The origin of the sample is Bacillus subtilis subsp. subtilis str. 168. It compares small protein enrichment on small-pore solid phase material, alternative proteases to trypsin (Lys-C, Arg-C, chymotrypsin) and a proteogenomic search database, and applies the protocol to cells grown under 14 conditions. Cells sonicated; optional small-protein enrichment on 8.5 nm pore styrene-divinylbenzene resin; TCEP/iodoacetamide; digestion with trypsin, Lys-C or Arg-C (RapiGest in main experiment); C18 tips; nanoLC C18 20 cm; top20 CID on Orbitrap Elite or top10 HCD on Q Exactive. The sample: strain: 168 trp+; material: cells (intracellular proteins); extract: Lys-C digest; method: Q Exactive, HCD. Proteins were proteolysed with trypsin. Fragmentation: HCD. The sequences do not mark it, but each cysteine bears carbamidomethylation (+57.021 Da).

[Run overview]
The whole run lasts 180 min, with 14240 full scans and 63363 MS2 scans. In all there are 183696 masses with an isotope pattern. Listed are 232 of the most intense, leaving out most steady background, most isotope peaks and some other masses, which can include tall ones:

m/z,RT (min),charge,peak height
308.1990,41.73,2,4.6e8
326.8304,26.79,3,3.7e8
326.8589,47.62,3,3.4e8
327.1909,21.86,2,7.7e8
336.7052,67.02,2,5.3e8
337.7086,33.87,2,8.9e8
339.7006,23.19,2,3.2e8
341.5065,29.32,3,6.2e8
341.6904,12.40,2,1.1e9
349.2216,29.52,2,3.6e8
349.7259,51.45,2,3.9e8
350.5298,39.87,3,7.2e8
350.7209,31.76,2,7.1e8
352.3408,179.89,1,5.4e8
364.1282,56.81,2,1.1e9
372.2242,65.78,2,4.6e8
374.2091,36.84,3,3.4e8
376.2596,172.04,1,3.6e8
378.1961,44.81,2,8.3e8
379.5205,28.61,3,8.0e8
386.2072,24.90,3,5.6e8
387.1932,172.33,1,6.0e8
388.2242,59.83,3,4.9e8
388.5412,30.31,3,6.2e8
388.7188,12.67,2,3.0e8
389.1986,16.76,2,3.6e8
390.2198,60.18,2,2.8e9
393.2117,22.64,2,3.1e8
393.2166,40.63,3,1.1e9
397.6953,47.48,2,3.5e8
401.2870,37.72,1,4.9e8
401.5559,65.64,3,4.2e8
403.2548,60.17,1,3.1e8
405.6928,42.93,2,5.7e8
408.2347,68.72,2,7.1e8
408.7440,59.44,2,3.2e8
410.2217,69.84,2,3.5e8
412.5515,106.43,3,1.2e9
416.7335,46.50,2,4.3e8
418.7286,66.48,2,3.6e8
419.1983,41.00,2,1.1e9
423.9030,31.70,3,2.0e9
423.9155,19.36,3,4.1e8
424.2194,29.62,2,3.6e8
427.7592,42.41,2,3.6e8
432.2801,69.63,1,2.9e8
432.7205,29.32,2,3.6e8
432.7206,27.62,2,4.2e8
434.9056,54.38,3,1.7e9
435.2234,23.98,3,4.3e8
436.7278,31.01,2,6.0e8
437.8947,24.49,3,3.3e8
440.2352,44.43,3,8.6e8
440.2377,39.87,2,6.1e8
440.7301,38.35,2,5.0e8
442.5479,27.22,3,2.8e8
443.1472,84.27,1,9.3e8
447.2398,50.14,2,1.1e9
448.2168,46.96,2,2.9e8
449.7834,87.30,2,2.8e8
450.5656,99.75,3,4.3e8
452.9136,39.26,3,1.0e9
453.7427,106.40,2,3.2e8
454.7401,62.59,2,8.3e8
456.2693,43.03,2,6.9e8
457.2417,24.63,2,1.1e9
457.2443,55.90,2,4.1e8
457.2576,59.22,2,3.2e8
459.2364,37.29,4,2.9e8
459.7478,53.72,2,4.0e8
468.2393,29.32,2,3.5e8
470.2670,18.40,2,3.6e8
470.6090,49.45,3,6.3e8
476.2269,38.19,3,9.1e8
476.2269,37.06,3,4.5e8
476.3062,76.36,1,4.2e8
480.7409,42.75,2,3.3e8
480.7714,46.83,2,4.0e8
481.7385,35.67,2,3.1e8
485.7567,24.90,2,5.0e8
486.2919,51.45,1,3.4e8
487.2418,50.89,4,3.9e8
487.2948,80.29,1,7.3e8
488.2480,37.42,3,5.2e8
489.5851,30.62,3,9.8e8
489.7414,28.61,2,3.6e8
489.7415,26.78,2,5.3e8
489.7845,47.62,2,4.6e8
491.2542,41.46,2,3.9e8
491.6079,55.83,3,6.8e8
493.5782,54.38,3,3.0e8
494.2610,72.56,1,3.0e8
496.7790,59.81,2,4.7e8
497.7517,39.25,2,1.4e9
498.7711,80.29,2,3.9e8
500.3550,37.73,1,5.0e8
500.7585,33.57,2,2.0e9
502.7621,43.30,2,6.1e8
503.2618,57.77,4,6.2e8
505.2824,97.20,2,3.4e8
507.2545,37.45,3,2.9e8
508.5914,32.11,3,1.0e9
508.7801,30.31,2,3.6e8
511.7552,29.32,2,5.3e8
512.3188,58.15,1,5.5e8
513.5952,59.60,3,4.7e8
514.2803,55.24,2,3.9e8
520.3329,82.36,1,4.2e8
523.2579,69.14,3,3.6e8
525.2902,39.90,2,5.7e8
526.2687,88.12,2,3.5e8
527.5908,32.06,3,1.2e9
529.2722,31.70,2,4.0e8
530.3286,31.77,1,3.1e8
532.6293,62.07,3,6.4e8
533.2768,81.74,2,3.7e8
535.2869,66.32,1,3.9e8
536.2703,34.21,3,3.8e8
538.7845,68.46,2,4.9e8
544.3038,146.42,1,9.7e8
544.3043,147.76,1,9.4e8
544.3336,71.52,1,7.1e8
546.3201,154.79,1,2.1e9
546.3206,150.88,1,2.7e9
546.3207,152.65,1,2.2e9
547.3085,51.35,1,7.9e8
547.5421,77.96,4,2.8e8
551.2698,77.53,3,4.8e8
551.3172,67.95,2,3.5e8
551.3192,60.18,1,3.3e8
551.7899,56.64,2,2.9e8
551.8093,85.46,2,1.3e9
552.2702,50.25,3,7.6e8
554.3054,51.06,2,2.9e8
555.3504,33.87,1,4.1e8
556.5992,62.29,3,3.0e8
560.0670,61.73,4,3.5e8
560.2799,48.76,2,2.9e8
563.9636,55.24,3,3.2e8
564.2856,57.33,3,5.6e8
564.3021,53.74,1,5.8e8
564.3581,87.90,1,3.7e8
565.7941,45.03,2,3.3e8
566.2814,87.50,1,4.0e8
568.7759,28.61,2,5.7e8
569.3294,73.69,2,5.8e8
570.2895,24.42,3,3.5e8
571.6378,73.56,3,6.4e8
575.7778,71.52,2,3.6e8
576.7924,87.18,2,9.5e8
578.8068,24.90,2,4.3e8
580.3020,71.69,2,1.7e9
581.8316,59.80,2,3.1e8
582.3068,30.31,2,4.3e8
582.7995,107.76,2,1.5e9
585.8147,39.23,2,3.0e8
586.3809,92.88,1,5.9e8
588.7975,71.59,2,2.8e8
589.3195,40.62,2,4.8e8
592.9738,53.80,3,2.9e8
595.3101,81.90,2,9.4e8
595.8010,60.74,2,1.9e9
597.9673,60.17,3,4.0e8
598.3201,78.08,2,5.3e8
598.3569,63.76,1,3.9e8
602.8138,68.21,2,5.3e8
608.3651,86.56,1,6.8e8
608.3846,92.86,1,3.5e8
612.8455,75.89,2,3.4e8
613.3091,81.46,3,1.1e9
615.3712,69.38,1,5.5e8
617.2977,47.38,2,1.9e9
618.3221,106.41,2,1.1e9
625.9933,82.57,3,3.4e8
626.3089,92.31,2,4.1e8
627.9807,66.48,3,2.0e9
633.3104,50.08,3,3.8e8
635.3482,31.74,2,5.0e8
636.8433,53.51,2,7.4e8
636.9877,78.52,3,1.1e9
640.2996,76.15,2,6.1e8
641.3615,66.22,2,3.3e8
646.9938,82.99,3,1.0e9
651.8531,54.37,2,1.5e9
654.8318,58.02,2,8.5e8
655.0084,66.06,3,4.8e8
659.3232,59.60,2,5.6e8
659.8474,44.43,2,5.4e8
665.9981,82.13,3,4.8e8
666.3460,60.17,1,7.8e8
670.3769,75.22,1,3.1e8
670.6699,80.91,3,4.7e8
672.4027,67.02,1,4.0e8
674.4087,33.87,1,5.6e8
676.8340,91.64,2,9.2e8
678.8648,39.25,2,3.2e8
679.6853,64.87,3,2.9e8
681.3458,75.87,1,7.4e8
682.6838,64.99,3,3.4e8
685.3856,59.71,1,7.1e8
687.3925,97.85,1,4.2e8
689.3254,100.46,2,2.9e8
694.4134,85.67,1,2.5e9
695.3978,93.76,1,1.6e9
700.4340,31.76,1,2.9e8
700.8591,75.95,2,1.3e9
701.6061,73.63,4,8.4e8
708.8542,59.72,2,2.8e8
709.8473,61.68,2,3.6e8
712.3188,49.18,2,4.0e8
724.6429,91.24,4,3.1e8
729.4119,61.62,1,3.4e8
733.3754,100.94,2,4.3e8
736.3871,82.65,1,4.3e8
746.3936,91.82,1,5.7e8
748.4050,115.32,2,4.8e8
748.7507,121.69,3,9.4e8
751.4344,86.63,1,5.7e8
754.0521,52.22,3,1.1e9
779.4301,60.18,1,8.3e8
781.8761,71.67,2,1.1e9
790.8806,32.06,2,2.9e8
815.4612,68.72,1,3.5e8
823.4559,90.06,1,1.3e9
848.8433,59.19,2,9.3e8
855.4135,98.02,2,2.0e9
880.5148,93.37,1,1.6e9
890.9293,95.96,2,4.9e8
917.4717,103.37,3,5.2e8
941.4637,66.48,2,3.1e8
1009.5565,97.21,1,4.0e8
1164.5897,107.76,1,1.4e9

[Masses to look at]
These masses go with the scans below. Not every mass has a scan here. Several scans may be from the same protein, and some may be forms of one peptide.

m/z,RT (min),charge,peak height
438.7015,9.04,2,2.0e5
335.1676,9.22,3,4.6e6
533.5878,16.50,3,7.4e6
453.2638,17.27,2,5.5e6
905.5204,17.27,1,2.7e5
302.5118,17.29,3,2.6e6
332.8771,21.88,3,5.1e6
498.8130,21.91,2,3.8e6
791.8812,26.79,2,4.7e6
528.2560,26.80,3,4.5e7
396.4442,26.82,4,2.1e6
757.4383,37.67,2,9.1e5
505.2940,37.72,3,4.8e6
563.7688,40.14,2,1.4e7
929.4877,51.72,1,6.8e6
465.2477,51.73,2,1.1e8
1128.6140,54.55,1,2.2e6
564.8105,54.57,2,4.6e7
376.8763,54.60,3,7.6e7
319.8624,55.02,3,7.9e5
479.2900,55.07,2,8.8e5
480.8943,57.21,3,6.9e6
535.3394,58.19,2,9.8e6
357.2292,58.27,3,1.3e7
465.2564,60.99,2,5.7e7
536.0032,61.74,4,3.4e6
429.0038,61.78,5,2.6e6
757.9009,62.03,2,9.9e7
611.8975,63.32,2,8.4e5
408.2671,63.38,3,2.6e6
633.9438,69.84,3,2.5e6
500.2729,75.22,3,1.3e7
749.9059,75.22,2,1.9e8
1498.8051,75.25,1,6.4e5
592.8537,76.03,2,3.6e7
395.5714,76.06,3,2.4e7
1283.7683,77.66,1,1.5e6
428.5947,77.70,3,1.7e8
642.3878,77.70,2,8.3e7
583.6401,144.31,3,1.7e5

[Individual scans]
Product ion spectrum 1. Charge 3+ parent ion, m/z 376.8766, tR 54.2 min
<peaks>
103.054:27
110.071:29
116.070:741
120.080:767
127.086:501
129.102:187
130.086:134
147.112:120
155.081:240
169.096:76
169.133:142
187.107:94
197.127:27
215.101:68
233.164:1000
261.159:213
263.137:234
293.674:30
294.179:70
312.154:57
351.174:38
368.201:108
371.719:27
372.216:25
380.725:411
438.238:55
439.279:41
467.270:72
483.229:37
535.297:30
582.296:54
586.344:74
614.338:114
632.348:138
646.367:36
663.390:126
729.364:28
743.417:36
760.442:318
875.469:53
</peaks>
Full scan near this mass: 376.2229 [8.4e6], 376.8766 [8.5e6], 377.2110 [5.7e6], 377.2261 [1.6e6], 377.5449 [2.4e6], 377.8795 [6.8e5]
Assignment: GPVDPNRVFK 0.99
Labelled peaks: 120.080 is imm F, 127.086 is a_2, 380.725 is y_6++, 760.442 is y_6, 155.081 is b_2, 129.102 is y_1-H2O, 130.086 is y_1-NH3, 663.390 is y_5, 147.112 is y_1, 614.338 is internal PNRVF, 368.201 is internal PNR, 187.107 is internal VD-CO, 467.270 is internal PNRV, 294.179 is y_2, 215.101 is internal VD, 312.154 is internal PVD, 438.238 is y_7++, 875.469 is y_7, 483.229 is internal DPNR, 646.367 is y_5-NH3, 743.417 is y_6-NH3, 197.127 is y_3++, 372.216 is y_6-NH3++

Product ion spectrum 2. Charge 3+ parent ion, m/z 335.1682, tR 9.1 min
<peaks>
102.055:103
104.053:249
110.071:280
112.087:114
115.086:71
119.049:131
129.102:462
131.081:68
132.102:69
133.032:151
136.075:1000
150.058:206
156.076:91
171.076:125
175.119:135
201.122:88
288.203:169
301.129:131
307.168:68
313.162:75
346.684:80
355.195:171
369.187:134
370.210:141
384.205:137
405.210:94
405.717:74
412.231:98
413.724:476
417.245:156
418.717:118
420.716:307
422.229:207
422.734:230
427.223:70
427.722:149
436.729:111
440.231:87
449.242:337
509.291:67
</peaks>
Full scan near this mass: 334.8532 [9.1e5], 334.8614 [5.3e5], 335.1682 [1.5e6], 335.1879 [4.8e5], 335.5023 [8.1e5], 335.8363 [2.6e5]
Assignment: YHRRPGSM 0.98
Labelled peaks: 136.075 is imm Y, 420.716 is y_7++, 110.071 is imm H, 104.053 is imm M, 150.058 is y_1, 427.722 is b_7++, 384.205 is b_6++, 301.129 is b_2, 418.717 is b_7-H2O++, 112.087 is imm R-NH3, 307.168 is b_4++

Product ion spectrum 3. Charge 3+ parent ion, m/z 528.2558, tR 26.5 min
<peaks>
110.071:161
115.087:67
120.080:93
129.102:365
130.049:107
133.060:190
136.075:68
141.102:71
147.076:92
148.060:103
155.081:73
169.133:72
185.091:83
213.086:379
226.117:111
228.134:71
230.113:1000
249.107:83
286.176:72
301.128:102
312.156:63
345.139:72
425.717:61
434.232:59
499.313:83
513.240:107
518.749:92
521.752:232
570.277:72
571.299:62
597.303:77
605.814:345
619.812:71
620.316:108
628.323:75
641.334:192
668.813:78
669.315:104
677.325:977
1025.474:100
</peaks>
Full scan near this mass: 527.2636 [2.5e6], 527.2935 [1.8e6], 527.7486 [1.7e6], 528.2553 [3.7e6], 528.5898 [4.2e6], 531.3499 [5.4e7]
Assignment: YHRRPGSMGPVDPN 0.90
Labelled peaks: 230.113 is y_2, 677.325 is b_12++, 213.086 is y_2-NH3, 521.752 is b_9++, 133.060 is y_1, 110.071 is imm H, 620.316 is b_11++ iso1, 513.240 is b_9-NH3++, 669.315 is b_12-NH3++ iso1, 301.128 is b_2, 1025.474 is b_9-NH3, 668.813 is b_12-NH3++, 155.081 is internal PG, 345.139 is y_3, 570.277 is b_10++, 619.812 is b_11++, 136.075 is imm Y, 312.156 is internal PVD

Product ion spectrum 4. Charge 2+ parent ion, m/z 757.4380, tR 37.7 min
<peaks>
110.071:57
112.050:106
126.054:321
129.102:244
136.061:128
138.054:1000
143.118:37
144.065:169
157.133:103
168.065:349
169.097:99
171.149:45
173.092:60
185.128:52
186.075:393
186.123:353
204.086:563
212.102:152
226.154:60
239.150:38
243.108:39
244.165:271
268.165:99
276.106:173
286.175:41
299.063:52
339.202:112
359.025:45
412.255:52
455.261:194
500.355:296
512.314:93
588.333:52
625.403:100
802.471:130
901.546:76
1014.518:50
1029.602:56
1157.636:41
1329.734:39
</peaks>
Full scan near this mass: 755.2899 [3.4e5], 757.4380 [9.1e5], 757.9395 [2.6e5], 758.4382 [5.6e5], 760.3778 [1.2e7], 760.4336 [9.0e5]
Assignment: AITAQQVKELREK 0.90
Labelled peaks: 129.102 is y_1-H2O, 802.471 is y_6, 339.202 is b_4-H2O, 157.133 is a_2, 268.165 is b_3-H2O, 901.546 is y_7, 1029.602 is y_8, 185.128 is b_2, 286.175 is b_3, 1329.734 is y_11

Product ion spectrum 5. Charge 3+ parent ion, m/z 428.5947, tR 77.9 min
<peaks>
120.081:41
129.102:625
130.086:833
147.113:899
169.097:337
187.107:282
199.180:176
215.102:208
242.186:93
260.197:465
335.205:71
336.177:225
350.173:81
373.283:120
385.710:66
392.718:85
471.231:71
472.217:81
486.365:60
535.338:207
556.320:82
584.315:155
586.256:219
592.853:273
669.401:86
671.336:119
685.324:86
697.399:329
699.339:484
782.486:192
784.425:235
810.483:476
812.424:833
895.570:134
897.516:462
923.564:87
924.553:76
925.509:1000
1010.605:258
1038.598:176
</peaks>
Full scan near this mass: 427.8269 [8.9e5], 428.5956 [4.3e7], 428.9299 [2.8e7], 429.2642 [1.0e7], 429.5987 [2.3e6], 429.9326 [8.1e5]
Assignment: VDAERNLLLIK 0.99
Labelled peaks: 147.113 is y_1, 130.086 is y_1-NH3, 129.102 is y_1-H2O, 260.197 is y_2, 187.107 is a_2, 592.853 is y_10++, 215.102 is b_2, 535.338 is y_9++, 373.283 is y_3, 242.186 is y_2-H2O, 685.324 is b_6, 472.217 is internal DAER, 471.231 is internal AERN, 486.365 is y_4

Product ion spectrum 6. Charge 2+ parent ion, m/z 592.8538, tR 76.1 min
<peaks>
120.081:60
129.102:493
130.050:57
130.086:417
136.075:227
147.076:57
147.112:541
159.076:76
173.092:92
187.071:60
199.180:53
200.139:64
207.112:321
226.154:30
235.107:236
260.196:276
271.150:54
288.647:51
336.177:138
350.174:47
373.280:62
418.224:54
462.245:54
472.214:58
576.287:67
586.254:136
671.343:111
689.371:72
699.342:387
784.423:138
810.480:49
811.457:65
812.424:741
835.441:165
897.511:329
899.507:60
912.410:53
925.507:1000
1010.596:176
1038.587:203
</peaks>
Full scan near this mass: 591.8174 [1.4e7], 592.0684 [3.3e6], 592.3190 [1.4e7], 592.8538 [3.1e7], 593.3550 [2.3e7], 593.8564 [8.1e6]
Against scan 5, this peptide measures about 99.07 Da lighter. Shared peaks include that scan's y_1, y_2 and y_3. Moved by the same mass: that scan's b_6 to 586.254 (b_5 here).
Assignment: DAERNLLLIK 0.99
Labelled peaks: 925.507 is b_8, 812.424 is b_7, 147.112 is y_1, 129.102 is y_1-H2O, 130.086 is y_1-NH3, 699.342 is b_6, 897.511 is a_8, 260.196 is y_2, 1038.587 is b_9, 1010.596 is a_9, 586.254 is b_5, 671.343 is a_6, 159.076 is a_2, 373.280 is y_3, 187.071 is b_2, 472.214 is b_4, 271.150 is internal RN, 350.174 is b_6++

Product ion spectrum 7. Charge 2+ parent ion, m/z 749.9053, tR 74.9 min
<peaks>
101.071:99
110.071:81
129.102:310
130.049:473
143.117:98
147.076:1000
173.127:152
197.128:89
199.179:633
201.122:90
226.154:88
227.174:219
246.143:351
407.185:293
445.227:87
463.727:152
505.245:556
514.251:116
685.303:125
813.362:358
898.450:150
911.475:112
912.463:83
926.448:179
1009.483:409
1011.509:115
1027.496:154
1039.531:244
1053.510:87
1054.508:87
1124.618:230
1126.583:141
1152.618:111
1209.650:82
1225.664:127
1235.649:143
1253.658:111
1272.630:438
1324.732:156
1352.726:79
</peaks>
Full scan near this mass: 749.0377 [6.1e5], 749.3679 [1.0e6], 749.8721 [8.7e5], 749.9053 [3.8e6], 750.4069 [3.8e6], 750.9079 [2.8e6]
Assignment: LLPGRMGGEQITVQ 0.90
Labelled peaks: 147.076 is y_1, 199.179 is a_2, 130.049 is y_1-NH3, 1272.630 is y_12, 246.143 is y_2, 1039.531 is b_10, 1124.618 is a_11, 227.174 is b_2, 1324.732 is a_13, 173.127 is internal TV-CO, 1235.649 is b_12-H2O, 1225.664 is a_12, 911.475 is b_9, 1152.618 is b_11, 1253.658 is b_12, 101.071 is imm Q, 201.122 is internal TV, 1352.726 is b_13

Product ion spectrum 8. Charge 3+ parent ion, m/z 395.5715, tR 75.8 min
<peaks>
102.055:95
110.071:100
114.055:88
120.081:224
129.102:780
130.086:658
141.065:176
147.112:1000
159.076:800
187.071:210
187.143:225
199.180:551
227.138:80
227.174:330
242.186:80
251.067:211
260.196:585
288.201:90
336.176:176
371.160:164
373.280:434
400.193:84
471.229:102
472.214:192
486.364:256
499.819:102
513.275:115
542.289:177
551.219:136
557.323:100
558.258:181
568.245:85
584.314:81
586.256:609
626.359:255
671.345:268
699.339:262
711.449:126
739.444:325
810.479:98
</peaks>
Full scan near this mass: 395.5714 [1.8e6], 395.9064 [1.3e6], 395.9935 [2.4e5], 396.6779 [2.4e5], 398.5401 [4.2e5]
Same neutral mass as scan 6, at another charge and at about the same time. Shared peaks include scan 6's b_2, b_4, b_5, b_6, y_1, y_2 and y_3.
Assignment: DAERNLLLIK 0.99
Labelled peaks: 147.112 is y_1, 159.076 is a_2, 129.102 is y_1-H2O, 130.086 is y_1-NH3, 586.256 is b_5, 260.196 is y_2, 199.180 is internal LL-CO, 373.280 is y_3, 227.174 is internal LL, 671.345 is a_6, 699.339 is b_6, 486.364 is y_4, 187.143 is y_3++, 187.071 is b_2, 472.214 is b_4, 558.258 is a_5, 513.275 is internal ERNL, 499.819 is y_8++, 471.229 is internal AERN, 102.055 is imm E, 568.245 is b_5-H2O, 400.193 is internal ERN, 242.186 is y_2-H2O

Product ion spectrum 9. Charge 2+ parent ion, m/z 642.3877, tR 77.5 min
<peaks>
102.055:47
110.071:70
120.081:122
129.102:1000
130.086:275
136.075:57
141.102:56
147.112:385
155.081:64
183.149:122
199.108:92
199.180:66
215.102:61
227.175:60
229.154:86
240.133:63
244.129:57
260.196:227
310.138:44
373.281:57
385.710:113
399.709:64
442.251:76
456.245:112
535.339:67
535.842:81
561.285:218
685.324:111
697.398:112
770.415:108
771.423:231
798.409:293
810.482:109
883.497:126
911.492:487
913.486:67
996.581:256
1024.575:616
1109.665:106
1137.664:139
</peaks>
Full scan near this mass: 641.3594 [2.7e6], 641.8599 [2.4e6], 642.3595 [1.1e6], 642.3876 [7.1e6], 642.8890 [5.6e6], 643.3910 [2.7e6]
Same neutral mass as scan 5, in a different charge state and at about the same time. Shared peaks include scan 5's b_2, b_6, y_1, y_2, y_3 and y_9++.
Assignment: VDAERNLLLIK 0.99
Labelled peaks: 129.102 is y_1-H2O, 1024.575 is b_9, 911.492 is b_8, 147.112 is y_1, 798.409 is b_7, 130.086 is y_1-NH3, 996.581 is a_9, 260.196 is y_2, 1137.664 is b_10, 883.497 is a_8, 456.245 is b_8++, 685.324 is b_6, 770.415 is a_7, 1109.665 is a_10, 535.842 is y_9++ iso1, 535.339 is y_9++, 199.180 is internal LL-CO, 399.709 is b_7++, 215.102 is b_2, 227.175 is internal LL, 373.281 is y_3, 102.055 is imm E

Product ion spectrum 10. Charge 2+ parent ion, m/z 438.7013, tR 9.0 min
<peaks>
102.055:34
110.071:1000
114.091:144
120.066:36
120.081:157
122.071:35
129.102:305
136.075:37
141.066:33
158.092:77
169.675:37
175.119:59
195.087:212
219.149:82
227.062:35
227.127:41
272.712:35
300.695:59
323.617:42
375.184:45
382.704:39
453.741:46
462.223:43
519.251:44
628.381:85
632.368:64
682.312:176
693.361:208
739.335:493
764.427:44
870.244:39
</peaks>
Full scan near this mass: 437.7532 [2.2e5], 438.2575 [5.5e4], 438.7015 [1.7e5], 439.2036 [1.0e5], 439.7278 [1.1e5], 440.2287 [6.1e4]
Assignment: HGYTENR 0.95
Labelled peaks: 110.071 is imm H, 739.335 is y_6, 195.087 is b_2, 682.312 is y_5, 158.092 is y_1-NH3, 175.119 is y_1, 519.251 is y_4, 136.075 is imm Y, 102.055 is imm E

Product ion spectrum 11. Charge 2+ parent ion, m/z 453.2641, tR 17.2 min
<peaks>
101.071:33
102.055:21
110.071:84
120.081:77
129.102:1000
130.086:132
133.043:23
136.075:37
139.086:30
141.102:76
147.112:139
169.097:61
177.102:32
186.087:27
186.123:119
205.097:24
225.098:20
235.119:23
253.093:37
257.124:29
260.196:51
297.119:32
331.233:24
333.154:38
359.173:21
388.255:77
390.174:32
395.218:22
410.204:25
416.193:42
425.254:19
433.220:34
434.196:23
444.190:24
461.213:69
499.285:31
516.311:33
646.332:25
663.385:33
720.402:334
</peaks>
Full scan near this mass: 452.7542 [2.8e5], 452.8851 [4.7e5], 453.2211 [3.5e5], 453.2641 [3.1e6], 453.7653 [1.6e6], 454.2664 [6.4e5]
Assignment: GKGFQGAIK 0.99
Labelled peaks: 129.102 is y_1-H2O, 720.402 is y_7, 147.112 is y_1, 130.086 is y_1-NH3, 186.123 is b_2, 388.255 is y_4, 120.081 is imm F, 169.097 is b_2-NH3, 260.196 is y_2, 333.154 is internal GFQ, 101.071 is imm Q, 516.311 is y_5, 663.385 is y_6, 390.174 is internal GFQG, 499.285 is y_5-NH3, 257.124 is internal QGA, 646.332 is b_7, 331.233 is y_3

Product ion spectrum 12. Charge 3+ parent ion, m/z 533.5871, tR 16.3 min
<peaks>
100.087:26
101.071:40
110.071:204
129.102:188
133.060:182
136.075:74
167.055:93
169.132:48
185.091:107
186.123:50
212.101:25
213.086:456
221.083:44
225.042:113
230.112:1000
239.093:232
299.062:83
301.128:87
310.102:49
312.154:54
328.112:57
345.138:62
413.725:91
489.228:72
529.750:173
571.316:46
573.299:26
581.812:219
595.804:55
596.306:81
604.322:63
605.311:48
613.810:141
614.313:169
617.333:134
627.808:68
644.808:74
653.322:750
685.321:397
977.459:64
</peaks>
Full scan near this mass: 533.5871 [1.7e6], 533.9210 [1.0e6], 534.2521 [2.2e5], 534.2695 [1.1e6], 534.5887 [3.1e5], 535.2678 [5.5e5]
Compared with scan 3, the neutral mass is about 15.99 Da heavier. Recurring here: that scan's b_2, y_1, y_2 and y_3. Shifted by that mass, divided by the ion's charge: that scan's b_9++ to 529.750, b_11++ to 627.808, b_12++ to 685.321.
Assignment: YHRRPGSM(+15.99)GPVDPN 0.85 or something else 0.15
Labelled peaks: 230.112 is y_2, 213.086 is y_2-NH3, 685.321 is b_12++, 110.071 is imm H, 133.060 is y_1, 529.750 is b_9++, 301.128 is b_2, 596.306 is b_4-NH3, 136.075 is imm Y, 627.808 is b_11++, 345.138 is y_3, 328.112 is y_3-NH3, 312.154 is internal PVD, 212.101 is y_2-H2O

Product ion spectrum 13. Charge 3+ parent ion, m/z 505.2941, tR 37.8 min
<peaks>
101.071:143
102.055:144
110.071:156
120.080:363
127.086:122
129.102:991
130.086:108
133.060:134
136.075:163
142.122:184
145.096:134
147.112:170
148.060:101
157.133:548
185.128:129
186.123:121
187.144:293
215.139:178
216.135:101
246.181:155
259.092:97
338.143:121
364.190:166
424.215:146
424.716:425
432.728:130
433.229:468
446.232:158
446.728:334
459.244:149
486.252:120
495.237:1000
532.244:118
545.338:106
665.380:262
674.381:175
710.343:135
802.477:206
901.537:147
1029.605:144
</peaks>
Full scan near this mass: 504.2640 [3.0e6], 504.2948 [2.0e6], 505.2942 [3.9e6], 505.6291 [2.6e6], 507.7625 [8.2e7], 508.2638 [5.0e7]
Same neutral mass as scan 4, at another charge and at about the same time. Recurring here: scan 4's b_2, y_6, y_7 and y_8.
Assignment: AITAQQVKELREK 0.99
Labelled peaks: 129.102 is y_1-H2O, 157.133 is a_2, 665.380 is y_11++, 802.477 is y_6, 674.381 is y_5, 147.112 is y_1, 901.537 is y_7, 102.055 is imm E, 1029.605 is y_8, 101.071 is imm Q, 185.128 is b_2, 130.086 is y_1-NH3, 545.338 is y_4

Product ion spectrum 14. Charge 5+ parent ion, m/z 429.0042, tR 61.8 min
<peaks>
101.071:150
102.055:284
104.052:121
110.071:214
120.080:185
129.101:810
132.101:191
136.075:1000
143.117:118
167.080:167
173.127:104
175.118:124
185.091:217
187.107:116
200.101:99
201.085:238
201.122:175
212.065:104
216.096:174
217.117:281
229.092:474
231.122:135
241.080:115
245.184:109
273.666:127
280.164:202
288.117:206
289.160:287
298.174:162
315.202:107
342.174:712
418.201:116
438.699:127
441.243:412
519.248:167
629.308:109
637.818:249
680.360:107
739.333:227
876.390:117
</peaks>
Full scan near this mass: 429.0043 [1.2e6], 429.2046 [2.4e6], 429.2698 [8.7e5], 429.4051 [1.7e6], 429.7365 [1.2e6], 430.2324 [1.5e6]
Relative to scan 10, the neutral mass is about 1264.60 Da heavier. Recurring here: scan 10's y_1, y_4 and y_6.
Assignment: LKDVYEEMEKHGYTENR 0.90
Labelled peaks: 136.075 is imm Y, 289.160 is y_2, 102.055 is imm E, 739.333 is y_6, 110.071 is imm H, 519.248 is y_4, 438.699 is y_7++, 175.118 is y_1, 104.052 is imm M, 876.390 is y_7, 418.201 is y_3

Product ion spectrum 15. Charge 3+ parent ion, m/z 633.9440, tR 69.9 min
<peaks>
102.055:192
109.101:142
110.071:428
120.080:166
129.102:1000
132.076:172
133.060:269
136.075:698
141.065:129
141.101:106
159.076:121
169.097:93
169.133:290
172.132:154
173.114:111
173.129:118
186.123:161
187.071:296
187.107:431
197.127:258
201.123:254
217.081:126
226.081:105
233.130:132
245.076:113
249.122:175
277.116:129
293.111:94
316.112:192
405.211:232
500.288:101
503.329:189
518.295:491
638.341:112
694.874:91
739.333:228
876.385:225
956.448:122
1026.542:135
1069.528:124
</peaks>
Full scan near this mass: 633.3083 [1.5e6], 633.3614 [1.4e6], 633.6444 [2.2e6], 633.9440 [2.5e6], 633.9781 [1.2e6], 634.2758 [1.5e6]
Assignment: DVYEEMEKHGYTENR 0.60 or something else 0.40
Labelled peaks: 136.075 is imm Y, 187.107 is a_2, 110.071 is imm H, 739.333 is y_6, 876.385 is y_7, 102.055 is imm E

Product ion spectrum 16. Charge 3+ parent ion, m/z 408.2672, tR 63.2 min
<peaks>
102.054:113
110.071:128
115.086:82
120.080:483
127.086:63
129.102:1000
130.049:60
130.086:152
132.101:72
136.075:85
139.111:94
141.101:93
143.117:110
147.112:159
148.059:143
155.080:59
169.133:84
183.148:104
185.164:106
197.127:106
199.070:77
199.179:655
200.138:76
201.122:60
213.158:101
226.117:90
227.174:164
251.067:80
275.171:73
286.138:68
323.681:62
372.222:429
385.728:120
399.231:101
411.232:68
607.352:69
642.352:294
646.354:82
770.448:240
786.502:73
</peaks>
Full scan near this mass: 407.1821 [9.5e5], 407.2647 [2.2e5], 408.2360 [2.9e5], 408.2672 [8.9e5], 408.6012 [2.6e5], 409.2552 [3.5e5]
Assignment: LLLIKGNVPGAK 0.99
Labelled peaks: 129.102 is y_1-H2O, 199.179 is a_2, 372.222 is y_4, 642.352 is y_7, 770.448 is y_8, 227.174 is b_2, 147.112 is y_1, 130.086 is y_1-NH3, 385.728 is y_8++, 399.231 is internal KGNV, 226.117 is internal PGA, 200.138 is y_2-H2O, 275.171 is y_3, 201.122 is y_2-NH3

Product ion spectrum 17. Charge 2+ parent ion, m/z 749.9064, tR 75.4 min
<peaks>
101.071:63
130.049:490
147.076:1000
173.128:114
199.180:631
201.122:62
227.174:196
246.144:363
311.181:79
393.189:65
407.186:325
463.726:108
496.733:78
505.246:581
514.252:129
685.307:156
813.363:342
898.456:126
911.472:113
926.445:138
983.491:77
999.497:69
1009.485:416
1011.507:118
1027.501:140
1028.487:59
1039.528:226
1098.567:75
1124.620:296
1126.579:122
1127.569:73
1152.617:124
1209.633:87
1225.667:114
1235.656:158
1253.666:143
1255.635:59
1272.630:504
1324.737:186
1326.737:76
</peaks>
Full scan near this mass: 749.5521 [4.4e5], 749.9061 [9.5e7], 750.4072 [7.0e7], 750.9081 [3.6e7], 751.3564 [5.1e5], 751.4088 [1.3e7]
Same precursor as scan 7. The peaks in common include scan 7's b_2, b_9, b_10, b_11, b_12, y_1, y_2 and y_12.
Assignment: LLPGRMGGEQITVQ 0.90
Labelled peaks: 147.076 is y_1, 199.180 is a_2, 1272.630 is y_12, 130.049 is y_1-NH3, 246.144 is y_2, 1124.620 is a_11, 1039.528 is b_10, 227.174 is b_2, 1235.656 is b_12-H2O, 1253.666 is b_12, 1152.617 is b_11, 1225.667 is a_12, 173.128 is internal TV-CO, 911.472 is b_9, 311.181 is internal PGR, 101.071 is imm Q, 201.122 is internal TV

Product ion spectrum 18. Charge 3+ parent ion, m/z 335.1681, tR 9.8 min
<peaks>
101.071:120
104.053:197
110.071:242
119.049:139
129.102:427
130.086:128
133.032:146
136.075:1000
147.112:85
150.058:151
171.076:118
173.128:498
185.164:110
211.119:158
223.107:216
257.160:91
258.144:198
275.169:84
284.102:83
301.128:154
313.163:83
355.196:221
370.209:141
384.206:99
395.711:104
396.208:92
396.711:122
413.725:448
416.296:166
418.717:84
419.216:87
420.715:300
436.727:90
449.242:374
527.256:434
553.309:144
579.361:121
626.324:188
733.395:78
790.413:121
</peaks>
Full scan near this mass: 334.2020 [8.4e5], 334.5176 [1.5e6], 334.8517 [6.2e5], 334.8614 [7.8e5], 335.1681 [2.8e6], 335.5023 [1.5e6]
Same precursor as scan 2. Recurring here: that scan's b_2, b_6++, y_1 and y_7++.
Assignment: YHRRPGSM 0.75 or something else 0.25
Labelled peaks: 136.075 is imm Y, 420.715 is y_7++, 110.071 is imm H, 104.053 is imm M, 301.128 is b_2, 150.058 is y_1, 384.206 is b_6++, 419.216 is b_7-NH3++, 418.717 is b_7-H2O++

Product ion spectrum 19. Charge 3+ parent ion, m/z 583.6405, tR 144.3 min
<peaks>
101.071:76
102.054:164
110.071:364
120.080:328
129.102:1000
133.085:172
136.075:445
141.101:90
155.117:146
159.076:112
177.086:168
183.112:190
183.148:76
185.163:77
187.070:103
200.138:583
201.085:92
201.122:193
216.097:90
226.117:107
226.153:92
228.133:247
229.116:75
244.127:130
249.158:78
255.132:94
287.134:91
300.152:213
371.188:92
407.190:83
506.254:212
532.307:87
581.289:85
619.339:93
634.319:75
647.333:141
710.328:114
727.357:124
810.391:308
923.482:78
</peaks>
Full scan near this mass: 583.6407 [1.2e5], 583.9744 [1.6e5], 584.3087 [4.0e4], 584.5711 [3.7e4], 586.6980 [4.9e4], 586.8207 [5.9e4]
Assignment: NIGELAEVLYDKVQSA 0.90
Labelled peaks: 200.138 is a_2, 136.075 is imm Y, 810.391 is y_7, 228.133 is b_2, 300.152 is internal IGE, 177.086 is y_2, 102.054 is imm E, 647.333 is y_6, 727.357 is b_7, 710.328 is b_7-NH3, 159.076 is y_2-H2O, 371.188 is internal GELA, 287.134 is y_3-H2O, 532.307 is y_5, 581.289 is b_6-NH3, 407.190 is internal YDK, 923.482 is y_8, 101.071 is imm Q

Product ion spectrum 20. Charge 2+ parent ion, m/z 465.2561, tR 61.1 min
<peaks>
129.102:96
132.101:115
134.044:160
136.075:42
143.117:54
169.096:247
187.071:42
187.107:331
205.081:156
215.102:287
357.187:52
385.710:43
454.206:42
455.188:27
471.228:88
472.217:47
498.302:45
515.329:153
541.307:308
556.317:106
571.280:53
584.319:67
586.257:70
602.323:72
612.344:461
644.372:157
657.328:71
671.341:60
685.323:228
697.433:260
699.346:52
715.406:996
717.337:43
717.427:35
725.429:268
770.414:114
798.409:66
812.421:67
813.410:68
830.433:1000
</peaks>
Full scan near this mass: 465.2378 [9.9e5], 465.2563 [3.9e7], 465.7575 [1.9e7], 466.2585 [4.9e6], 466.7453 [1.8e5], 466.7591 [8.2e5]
Against scan 9, the neutral mass is about 354.26 Da lighter. The peaks in common include that scan's b_2, b_6 and b_7.
Assignment: VDAERNLL 0.99
Labelled peaks: 830.433 is y_7, 715.406 is y_6, 187.107 is a_2, 215.102 is b_2, 685.323 is b_6, 644.372 is y_5, 515.329 is y_4, 132.101 is y_1, 770.414 is a_7, 471.228 is internal AERN, 657.328 is a_6, 813.410 is y_7-NH3, 812.421 is y_7-H2O, 798.409 is b_7, 571.280 is b_5, 357.187 is internal AER, 472.217 is internal DAER, 498.302 is y_4-NH3, 187.071 is internal DA

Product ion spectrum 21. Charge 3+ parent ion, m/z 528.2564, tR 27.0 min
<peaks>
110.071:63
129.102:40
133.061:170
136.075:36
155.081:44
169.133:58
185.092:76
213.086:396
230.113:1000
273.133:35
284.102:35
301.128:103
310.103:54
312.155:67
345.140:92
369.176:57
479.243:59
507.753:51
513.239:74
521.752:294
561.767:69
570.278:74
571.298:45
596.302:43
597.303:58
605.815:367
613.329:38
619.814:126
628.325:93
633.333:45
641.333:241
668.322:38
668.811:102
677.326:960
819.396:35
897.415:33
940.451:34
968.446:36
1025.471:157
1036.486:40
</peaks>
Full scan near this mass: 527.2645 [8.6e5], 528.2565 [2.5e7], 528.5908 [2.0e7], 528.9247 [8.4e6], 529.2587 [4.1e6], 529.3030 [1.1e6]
The same precursor as scan 3. Recurring here: scan 3's b_2, b_9++, b_10++, b_11++, b_12++, y_1, y_2 and y_3.
Assignment: YHRRPGSMGPVDPN 0.99
Labelled peaks: 230.113 is y_2, 677.326 is b_12++, 213.086 is y_2-NH3, 521.752 is b_9++, 133.061 is y_1, 1025.471 is b_9-NH3, 619.814 is b_11++, 301.128 is b_2, 668.811 is b_12-NH3++, 345.140 is y_3, 513.239 is b_9-NH3++, 570.278 is b_10++, 561.767 is b_10-NH3++, 312.155 is internal PVD, 110.071 is imm H, 369.176 is internal GPVD, 155.081 is internal PG, 596.302 is b_4-NH3, 613.329 is b_4, 668.322 is b_12-H2O++, 136.075 is imm Y, 968.446 is b_8-NH3, 273.133 is a_2

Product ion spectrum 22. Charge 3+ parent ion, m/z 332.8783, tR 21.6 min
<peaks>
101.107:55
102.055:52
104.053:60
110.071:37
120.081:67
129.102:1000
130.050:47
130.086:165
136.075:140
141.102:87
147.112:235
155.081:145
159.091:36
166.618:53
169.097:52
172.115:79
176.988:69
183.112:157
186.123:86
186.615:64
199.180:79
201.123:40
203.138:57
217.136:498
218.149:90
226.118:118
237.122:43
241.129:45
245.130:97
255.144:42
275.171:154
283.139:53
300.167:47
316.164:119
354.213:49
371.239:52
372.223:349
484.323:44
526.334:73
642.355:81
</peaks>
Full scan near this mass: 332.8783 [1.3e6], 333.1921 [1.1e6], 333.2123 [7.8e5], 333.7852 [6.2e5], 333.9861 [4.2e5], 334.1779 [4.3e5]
Against scan 16, this peptide measures about 226.17 Da lighter. The peaks in common include that scan's y_1, y_3, y_4 and y_7.
Assignment: LIKGNVPGAK 0.99
Labelled peaks: 129.102 is y_1-H2O, 372.223 is y_4, 147.112 is y_1, 130.086 is y_1-NH3, 275.171 is y_3, 226.118 is internal PGA, 218.149 is y_2, 642.355 is y_7, 199.180 is a_2, 526.334 is b_5, 186.615 is y_4++, 101.107 is imm K, 354.213 is y_4-H2O, 300.167 is internal KGN, 201.123 is y_2-NH3

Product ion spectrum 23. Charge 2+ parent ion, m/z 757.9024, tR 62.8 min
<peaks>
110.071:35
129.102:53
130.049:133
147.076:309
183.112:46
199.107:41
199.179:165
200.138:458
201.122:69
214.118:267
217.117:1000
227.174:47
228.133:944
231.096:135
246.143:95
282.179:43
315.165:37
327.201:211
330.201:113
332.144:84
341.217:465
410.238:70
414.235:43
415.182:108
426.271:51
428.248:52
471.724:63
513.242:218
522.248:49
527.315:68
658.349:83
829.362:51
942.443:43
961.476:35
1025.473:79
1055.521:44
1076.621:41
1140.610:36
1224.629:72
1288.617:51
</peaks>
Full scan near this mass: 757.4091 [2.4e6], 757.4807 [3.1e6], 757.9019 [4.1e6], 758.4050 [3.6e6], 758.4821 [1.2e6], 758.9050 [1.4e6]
Against scan 17, the neutral mass is about 15.99 Da heavier. The peaks in common include that scan's b_2, y_1 and y_2. Moved by the same mass: that scan's b_10 to 1055.521, y_12 to 1288.617.
Assignment: LLPGRM(+15.99)GGEQITVQ 0.65 or something else 0.35
Labelled peaks: 228.133 is y_2-H2O, 147.076 is y_1, 199.179 is a_2, 130.049 is y_1-NH3, 246.143 is y_2, 1224.629 is y_12-CH4SO, 1288.617 is y_12, 227.174 is b_2, 1055.521 is b_10

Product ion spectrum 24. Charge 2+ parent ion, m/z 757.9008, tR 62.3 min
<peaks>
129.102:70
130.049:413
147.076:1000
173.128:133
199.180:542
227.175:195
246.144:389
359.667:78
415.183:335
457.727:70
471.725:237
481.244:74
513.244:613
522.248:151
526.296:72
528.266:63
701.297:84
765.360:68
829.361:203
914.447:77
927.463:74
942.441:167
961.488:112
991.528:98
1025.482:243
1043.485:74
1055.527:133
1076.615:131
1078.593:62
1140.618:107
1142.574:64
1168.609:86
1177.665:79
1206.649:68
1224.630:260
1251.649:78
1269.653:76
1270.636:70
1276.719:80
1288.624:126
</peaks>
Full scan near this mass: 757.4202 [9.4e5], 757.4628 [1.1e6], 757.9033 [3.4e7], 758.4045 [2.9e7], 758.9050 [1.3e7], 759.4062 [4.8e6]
Against scan 17, this peptide measures about 15.99 Da heavier. The peaks in common include that scan's b_2, y_1 and y_2. Moved by the same mass: that scan's b_9 to 927.463, b_10 to 1055.527, b_11 to 1168.609, b_12 to 1269.653, y_12 to 1288.624.
Assignment: LLPGRM(+15.99)GGEQITVQ 0.80 or something else 0.20
Labelled peaks: 147.076 is y_1, 199.180 is a_2, 130.049 is y_1-NH3, 246.144 is y_2, 1224.630 is y_12-CH4SO, 227.175 is b_2, 1055.527 is b_10, 1288.624 is y_12, 1140.618 is a_11, 991.528 is b_10-CH4SO, 1168.609 is b_11, 1251.649 is b_12-H2O, 1269.653 is b_12, 927.463 is b_9, 528.266 is b_10++

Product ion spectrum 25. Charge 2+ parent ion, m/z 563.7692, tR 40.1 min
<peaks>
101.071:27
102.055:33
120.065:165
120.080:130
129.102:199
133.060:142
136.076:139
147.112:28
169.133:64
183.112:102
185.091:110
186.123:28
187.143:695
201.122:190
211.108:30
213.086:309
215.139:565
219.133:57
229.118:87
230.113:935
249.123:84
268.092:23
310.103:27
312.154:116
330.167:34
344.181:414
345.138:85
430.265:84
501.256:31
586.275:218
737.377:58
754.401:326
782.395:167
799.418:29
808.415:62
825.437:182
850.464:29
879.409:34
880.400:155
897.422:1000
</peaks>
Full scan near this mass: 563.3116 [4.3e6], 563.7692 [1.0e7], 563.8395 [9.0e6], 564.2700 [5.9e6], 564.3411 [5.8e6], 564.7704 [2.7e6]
Compared with scan 3, this peptide measures about 456.22 Da lighter. The peaks in common include that scan's y_1, y_2 and y_3.
Assignment: RPGSMGPVDPN 0.85 or something else 0.15
Labelled peaks: 897.422 is b_9, 230.113 is y_2, 754.401 is a_8, 213.086 is y_2-NH3, 586.275 is b_6, 782.395 is b_8, 880.400 is b_9-NH3, 133.060 is y_1, 312.154 is internal PVD, 345.138 is y_3, 879.409 is b_9-H2O

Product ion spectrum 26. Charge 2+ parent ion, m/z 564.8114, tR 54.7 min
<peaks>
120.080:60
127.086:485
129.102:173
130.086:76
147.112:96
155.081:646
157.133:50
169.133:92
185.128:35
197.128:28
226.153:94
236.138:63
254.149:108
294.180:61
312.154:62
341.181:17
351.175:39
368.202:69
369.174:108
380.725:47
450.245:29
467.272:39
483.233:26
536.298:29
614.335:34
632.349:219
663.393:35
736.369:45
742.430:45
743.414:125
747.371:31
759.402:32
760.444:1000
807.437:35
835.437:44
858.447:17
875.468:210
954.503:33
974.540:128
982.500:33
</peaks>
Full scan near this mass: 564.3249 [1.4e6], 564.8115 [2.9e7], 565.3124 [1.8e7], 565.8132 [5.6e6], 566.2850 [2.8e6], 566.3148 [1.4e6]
The same neutral mass as scan 1, at another charge. The peaks in common include scan 1's b_2, y_1, y_2, y_5, y_6, y_6++ and y_7.
Assignment: GPVDPNRVFK 0.99
Labelled peaks: 760.444 is y_6, 155.081 is b_2, 127.086 is a_2, 875.468 is y_7, 129.102 is y_1-H2O, 974.540 is y_8, 743.414 is y_6-NH3, 369.174 is b_4, 254.149 is b_3, 147.112 is y_1, 226.153 is a_3, 169.133 is internal PV-CO, 130.086 is y_1-NH3, 368.202 is internal PNR, 236.138 is b_3-H2O, 312.154 is internal PVD, 294.180 is y_2, 120.080 is imm F, 380.725 is y_6++, 736.369 is b_7, 835.437 is b_8, 467.272 is internal PNRV, 807.437 is a_8, 663.393 is y_5, 614.335 is internal PNRVF, 982.500 is b_9, 536.298 is y_9++, 197.128 is internal PV, 858.447 is y_7-NH3, 341.181 is a_4

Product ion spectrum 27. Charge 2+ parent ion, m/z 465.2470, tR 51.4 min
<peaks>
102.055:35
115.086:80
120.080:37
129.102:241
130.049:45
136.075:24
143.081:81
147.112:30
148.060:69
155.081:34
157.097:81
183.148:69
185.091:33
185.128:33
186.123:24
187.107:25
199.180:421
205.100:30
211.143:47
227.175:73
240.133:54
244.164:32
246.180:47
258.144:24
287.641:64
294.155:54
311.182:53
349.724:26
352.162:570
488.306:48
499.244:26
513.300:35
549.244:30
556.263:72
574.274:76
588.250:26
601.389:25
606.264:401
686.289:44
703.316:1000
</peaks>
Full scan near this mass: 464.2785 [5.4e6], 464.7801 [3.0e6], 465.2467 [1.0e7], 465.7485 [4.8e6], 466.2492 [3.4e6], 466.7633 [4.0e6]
Assignment: LLPGRMGGE 0.98
Labelled peaks: 703.316 is y_7, 352.162 is y_7++, 199.180 is a_2, 606.264 is y_6, 227.175 is b_2, 556.263 is internal PGRMGG, 148.060 is y_1, 183.148 is internal LP-CO, 311.182 is internal PGR, 211.143 is internal LP, 130.049 is y_1-H2O, 686.289 is y_7-NH3, 102.055 is imm E, 155.081 is internal PG, 549.244 is y_5, 588.250 is y_6-H2O, 499.244 is internal PGRMG

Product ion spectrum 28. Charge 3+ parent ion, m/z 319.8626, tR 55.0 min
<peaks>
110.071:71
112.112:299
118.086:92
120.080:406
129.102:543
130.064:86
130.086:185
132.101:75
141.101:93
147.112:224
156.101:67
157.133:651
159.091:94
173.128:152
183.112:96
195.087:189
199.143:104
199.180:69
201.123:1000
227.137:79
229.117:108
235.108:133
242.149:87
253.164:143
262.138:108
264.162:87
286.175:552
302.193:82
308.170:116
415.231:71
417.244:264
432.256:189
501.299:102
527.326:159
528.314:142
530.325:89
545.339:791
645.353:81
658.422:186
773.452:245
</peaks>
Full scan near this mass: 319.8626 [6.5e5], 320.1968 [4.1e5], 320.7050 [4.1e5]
Assignment: AIDLLREK 0.99
Labelled peaks: 545.339 is y_4, 157.133 is a_2, 129.102 is y_1-H2O, 773.452 is y_6, 147.112 is y_1, 432.256 is y_3, 658.422 is y_5, 130.086 is y_1-NH3, 527.326 is y_4-H2O, 528.314 is y_4-NH3, 415.231 is y_3-NH3

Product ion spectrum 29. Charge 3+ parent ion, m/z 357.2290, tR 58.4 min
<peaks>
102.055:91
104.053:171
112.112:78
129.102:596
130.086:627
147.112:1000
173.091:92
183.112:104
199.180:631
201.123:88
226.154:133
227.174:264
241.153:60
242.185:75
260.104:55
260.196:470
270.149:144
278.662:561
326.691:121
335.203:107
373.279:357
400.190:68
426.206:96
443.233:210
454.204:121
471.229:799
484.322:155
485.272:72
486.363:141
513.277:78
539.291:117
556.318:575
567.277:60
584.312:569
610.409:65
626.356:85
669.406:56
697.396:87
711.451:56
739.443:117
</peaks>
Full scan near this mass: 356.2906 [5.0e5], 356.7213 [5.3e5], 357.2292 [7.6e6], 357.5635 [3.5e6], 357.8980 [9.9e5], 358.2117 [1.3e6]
Compared with scan 8, this peptide measures about 115.03 Da lighter. Recurring here: that scan's y_1, y_2, y_3 and y_4. Moved by the same mass: scan 8's b_5 to 471.229 (b_4 here), b_6 to 584.312 (b_5 here).
Assignment: AERNLLLIK 0.99
Labelled peaks: 147.112 is y_1, 471.229 is b_4, 199.180 is internal LL-CO, 130.086 is y_1-NH3, 129.102 is y_1-H2O, 556.318 is a_5, 584.312 is b_5, 260.196 is y_2, 373.279 is y_3, 227.174 is internal LL, 443.233 is a_4, 486.363 is y_4, 454.204 is b_4-NH3, 173.091 is a_2, 102.055 is imm E, 697.396 is b_6, 513.277 is internal ERNL, 242.185 is y_2-H2O, 400.190 is internal ERN, 669.406 is a_6

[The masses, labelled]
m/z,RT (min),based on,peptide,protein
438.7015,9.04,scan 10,HGYTENR,yuzD
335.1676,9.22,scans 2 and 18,YHRRPGSM,rplC
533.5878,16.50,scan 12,YHRRPGSM(+15.99)GPVDPN,rplC
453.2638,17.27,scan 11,GKGFQGAIK,rplC
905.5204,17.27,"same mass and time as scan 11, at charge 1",GKGFQGAIK,rplC
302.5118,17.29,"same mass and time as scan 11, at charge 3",GKGFQGAIK,rplC
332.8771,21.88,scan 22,LIKGNVPGAK,rplC
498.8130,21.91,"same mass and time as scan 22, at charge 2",LIKGNVPGAK,rplC
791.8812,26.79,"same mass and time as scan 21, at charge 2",YHRRPGSMGPVDPN,rplC
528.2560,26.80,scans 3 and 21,YHRRPGSMGPVDPN,rplC
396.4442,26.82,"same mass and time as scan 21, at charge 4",YHRRPGSMGPVDPN,rplC
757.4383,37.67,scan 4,AITAQQVKELREK,tsf
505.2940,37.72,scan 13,AITAQQVKELREK,tsf
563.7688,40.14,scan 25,RPGSMGPVDPN,rplC
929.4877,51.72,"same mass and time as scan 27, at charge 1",LLPGRMGGE,rplC
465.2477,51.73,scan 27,LLPGRMGGE,rplC
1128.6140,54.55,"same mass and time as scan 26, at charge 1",GPVDPNRVFK,rplC
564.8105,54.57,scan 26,GPVDPNRVFK,rplC
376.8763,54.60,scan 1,GPVDPNRVFK,rplC
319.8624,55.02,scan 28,AIDLLREK,tsf
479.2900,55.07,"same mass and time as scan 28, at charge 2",AIDLLREK,tsf
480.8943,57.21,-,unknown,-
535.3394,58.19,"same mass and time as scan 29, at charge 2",AERNLLLIK,rplC
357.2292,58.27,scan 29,AERNLLLIK,rplC
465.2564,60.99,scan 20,VDAERNLL,rplC
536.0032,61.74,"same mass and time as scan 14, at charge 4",LKDVYEEMEKHGYTENR,yuzD
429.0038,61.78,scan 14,LKDVYEEMEKHGYTENR,yuzD
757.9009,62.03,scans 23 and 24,LLPGRM(+15.99)GGEQITVQ (uncertain),"rplC, if the peptide is right"
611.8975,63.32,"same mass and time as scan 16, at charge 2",LLLIKGNVPGAK,rplC
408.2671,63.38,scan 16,LLLIKGNVPGAK,rplC
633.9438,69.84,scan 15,DVYEEMEKHGYTENR (uncertain),"yuzD, if the peptide is right"
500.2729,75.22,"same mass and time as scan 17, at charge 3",LLPGRMGGEQITVQ,rplC
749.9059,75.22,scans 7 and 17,LLPGRMGGEQITVQ,rplC
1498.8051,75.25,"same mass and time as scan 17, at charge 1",LLPGRMGGEQITVQ,rplC
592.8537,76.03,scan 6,DAERNLLLIK,rplC
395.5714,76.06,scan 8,DAERNLLLIK,rplC
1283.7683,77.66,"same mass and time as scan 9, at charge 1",VDAERNLLLIK,rplC
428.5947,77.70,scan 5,VDAERNLLLIK,rplC
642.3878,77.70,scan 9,VDAERNLLLIK,rplC
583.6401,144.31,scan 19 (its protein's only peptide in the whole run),NIGELAEVLYDKVQSA,acpK (rests on one peptide)

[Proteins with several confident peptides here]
- Scans 1, 2, 3, 5, 6, 7, 8, 9, 11, 12, 16, 17, 20, 21, 22, 25, 26, 27 and 29: 13 peptides of Large ribosomal subunit protein uL3 (rplC, P42920). These scans cover residues 116-124, 139-156, 159-172 and 179-196 of its 209 residues. Scans 18, 23 and 24 may belong here too.
- Scans 4, 13 and 28: 2 peptides of Elongation factor Ts (tsf, P80700). These scans cover residues 2-14 and 36-43 of its 293 residues.
- Scans 10 and 14: 2 peptides of Putative disulfide oxidoreductase YuzD (yuzD, O32118). These scans cover residues 92-108 of its 108 residues. Scan 15 may belong here too.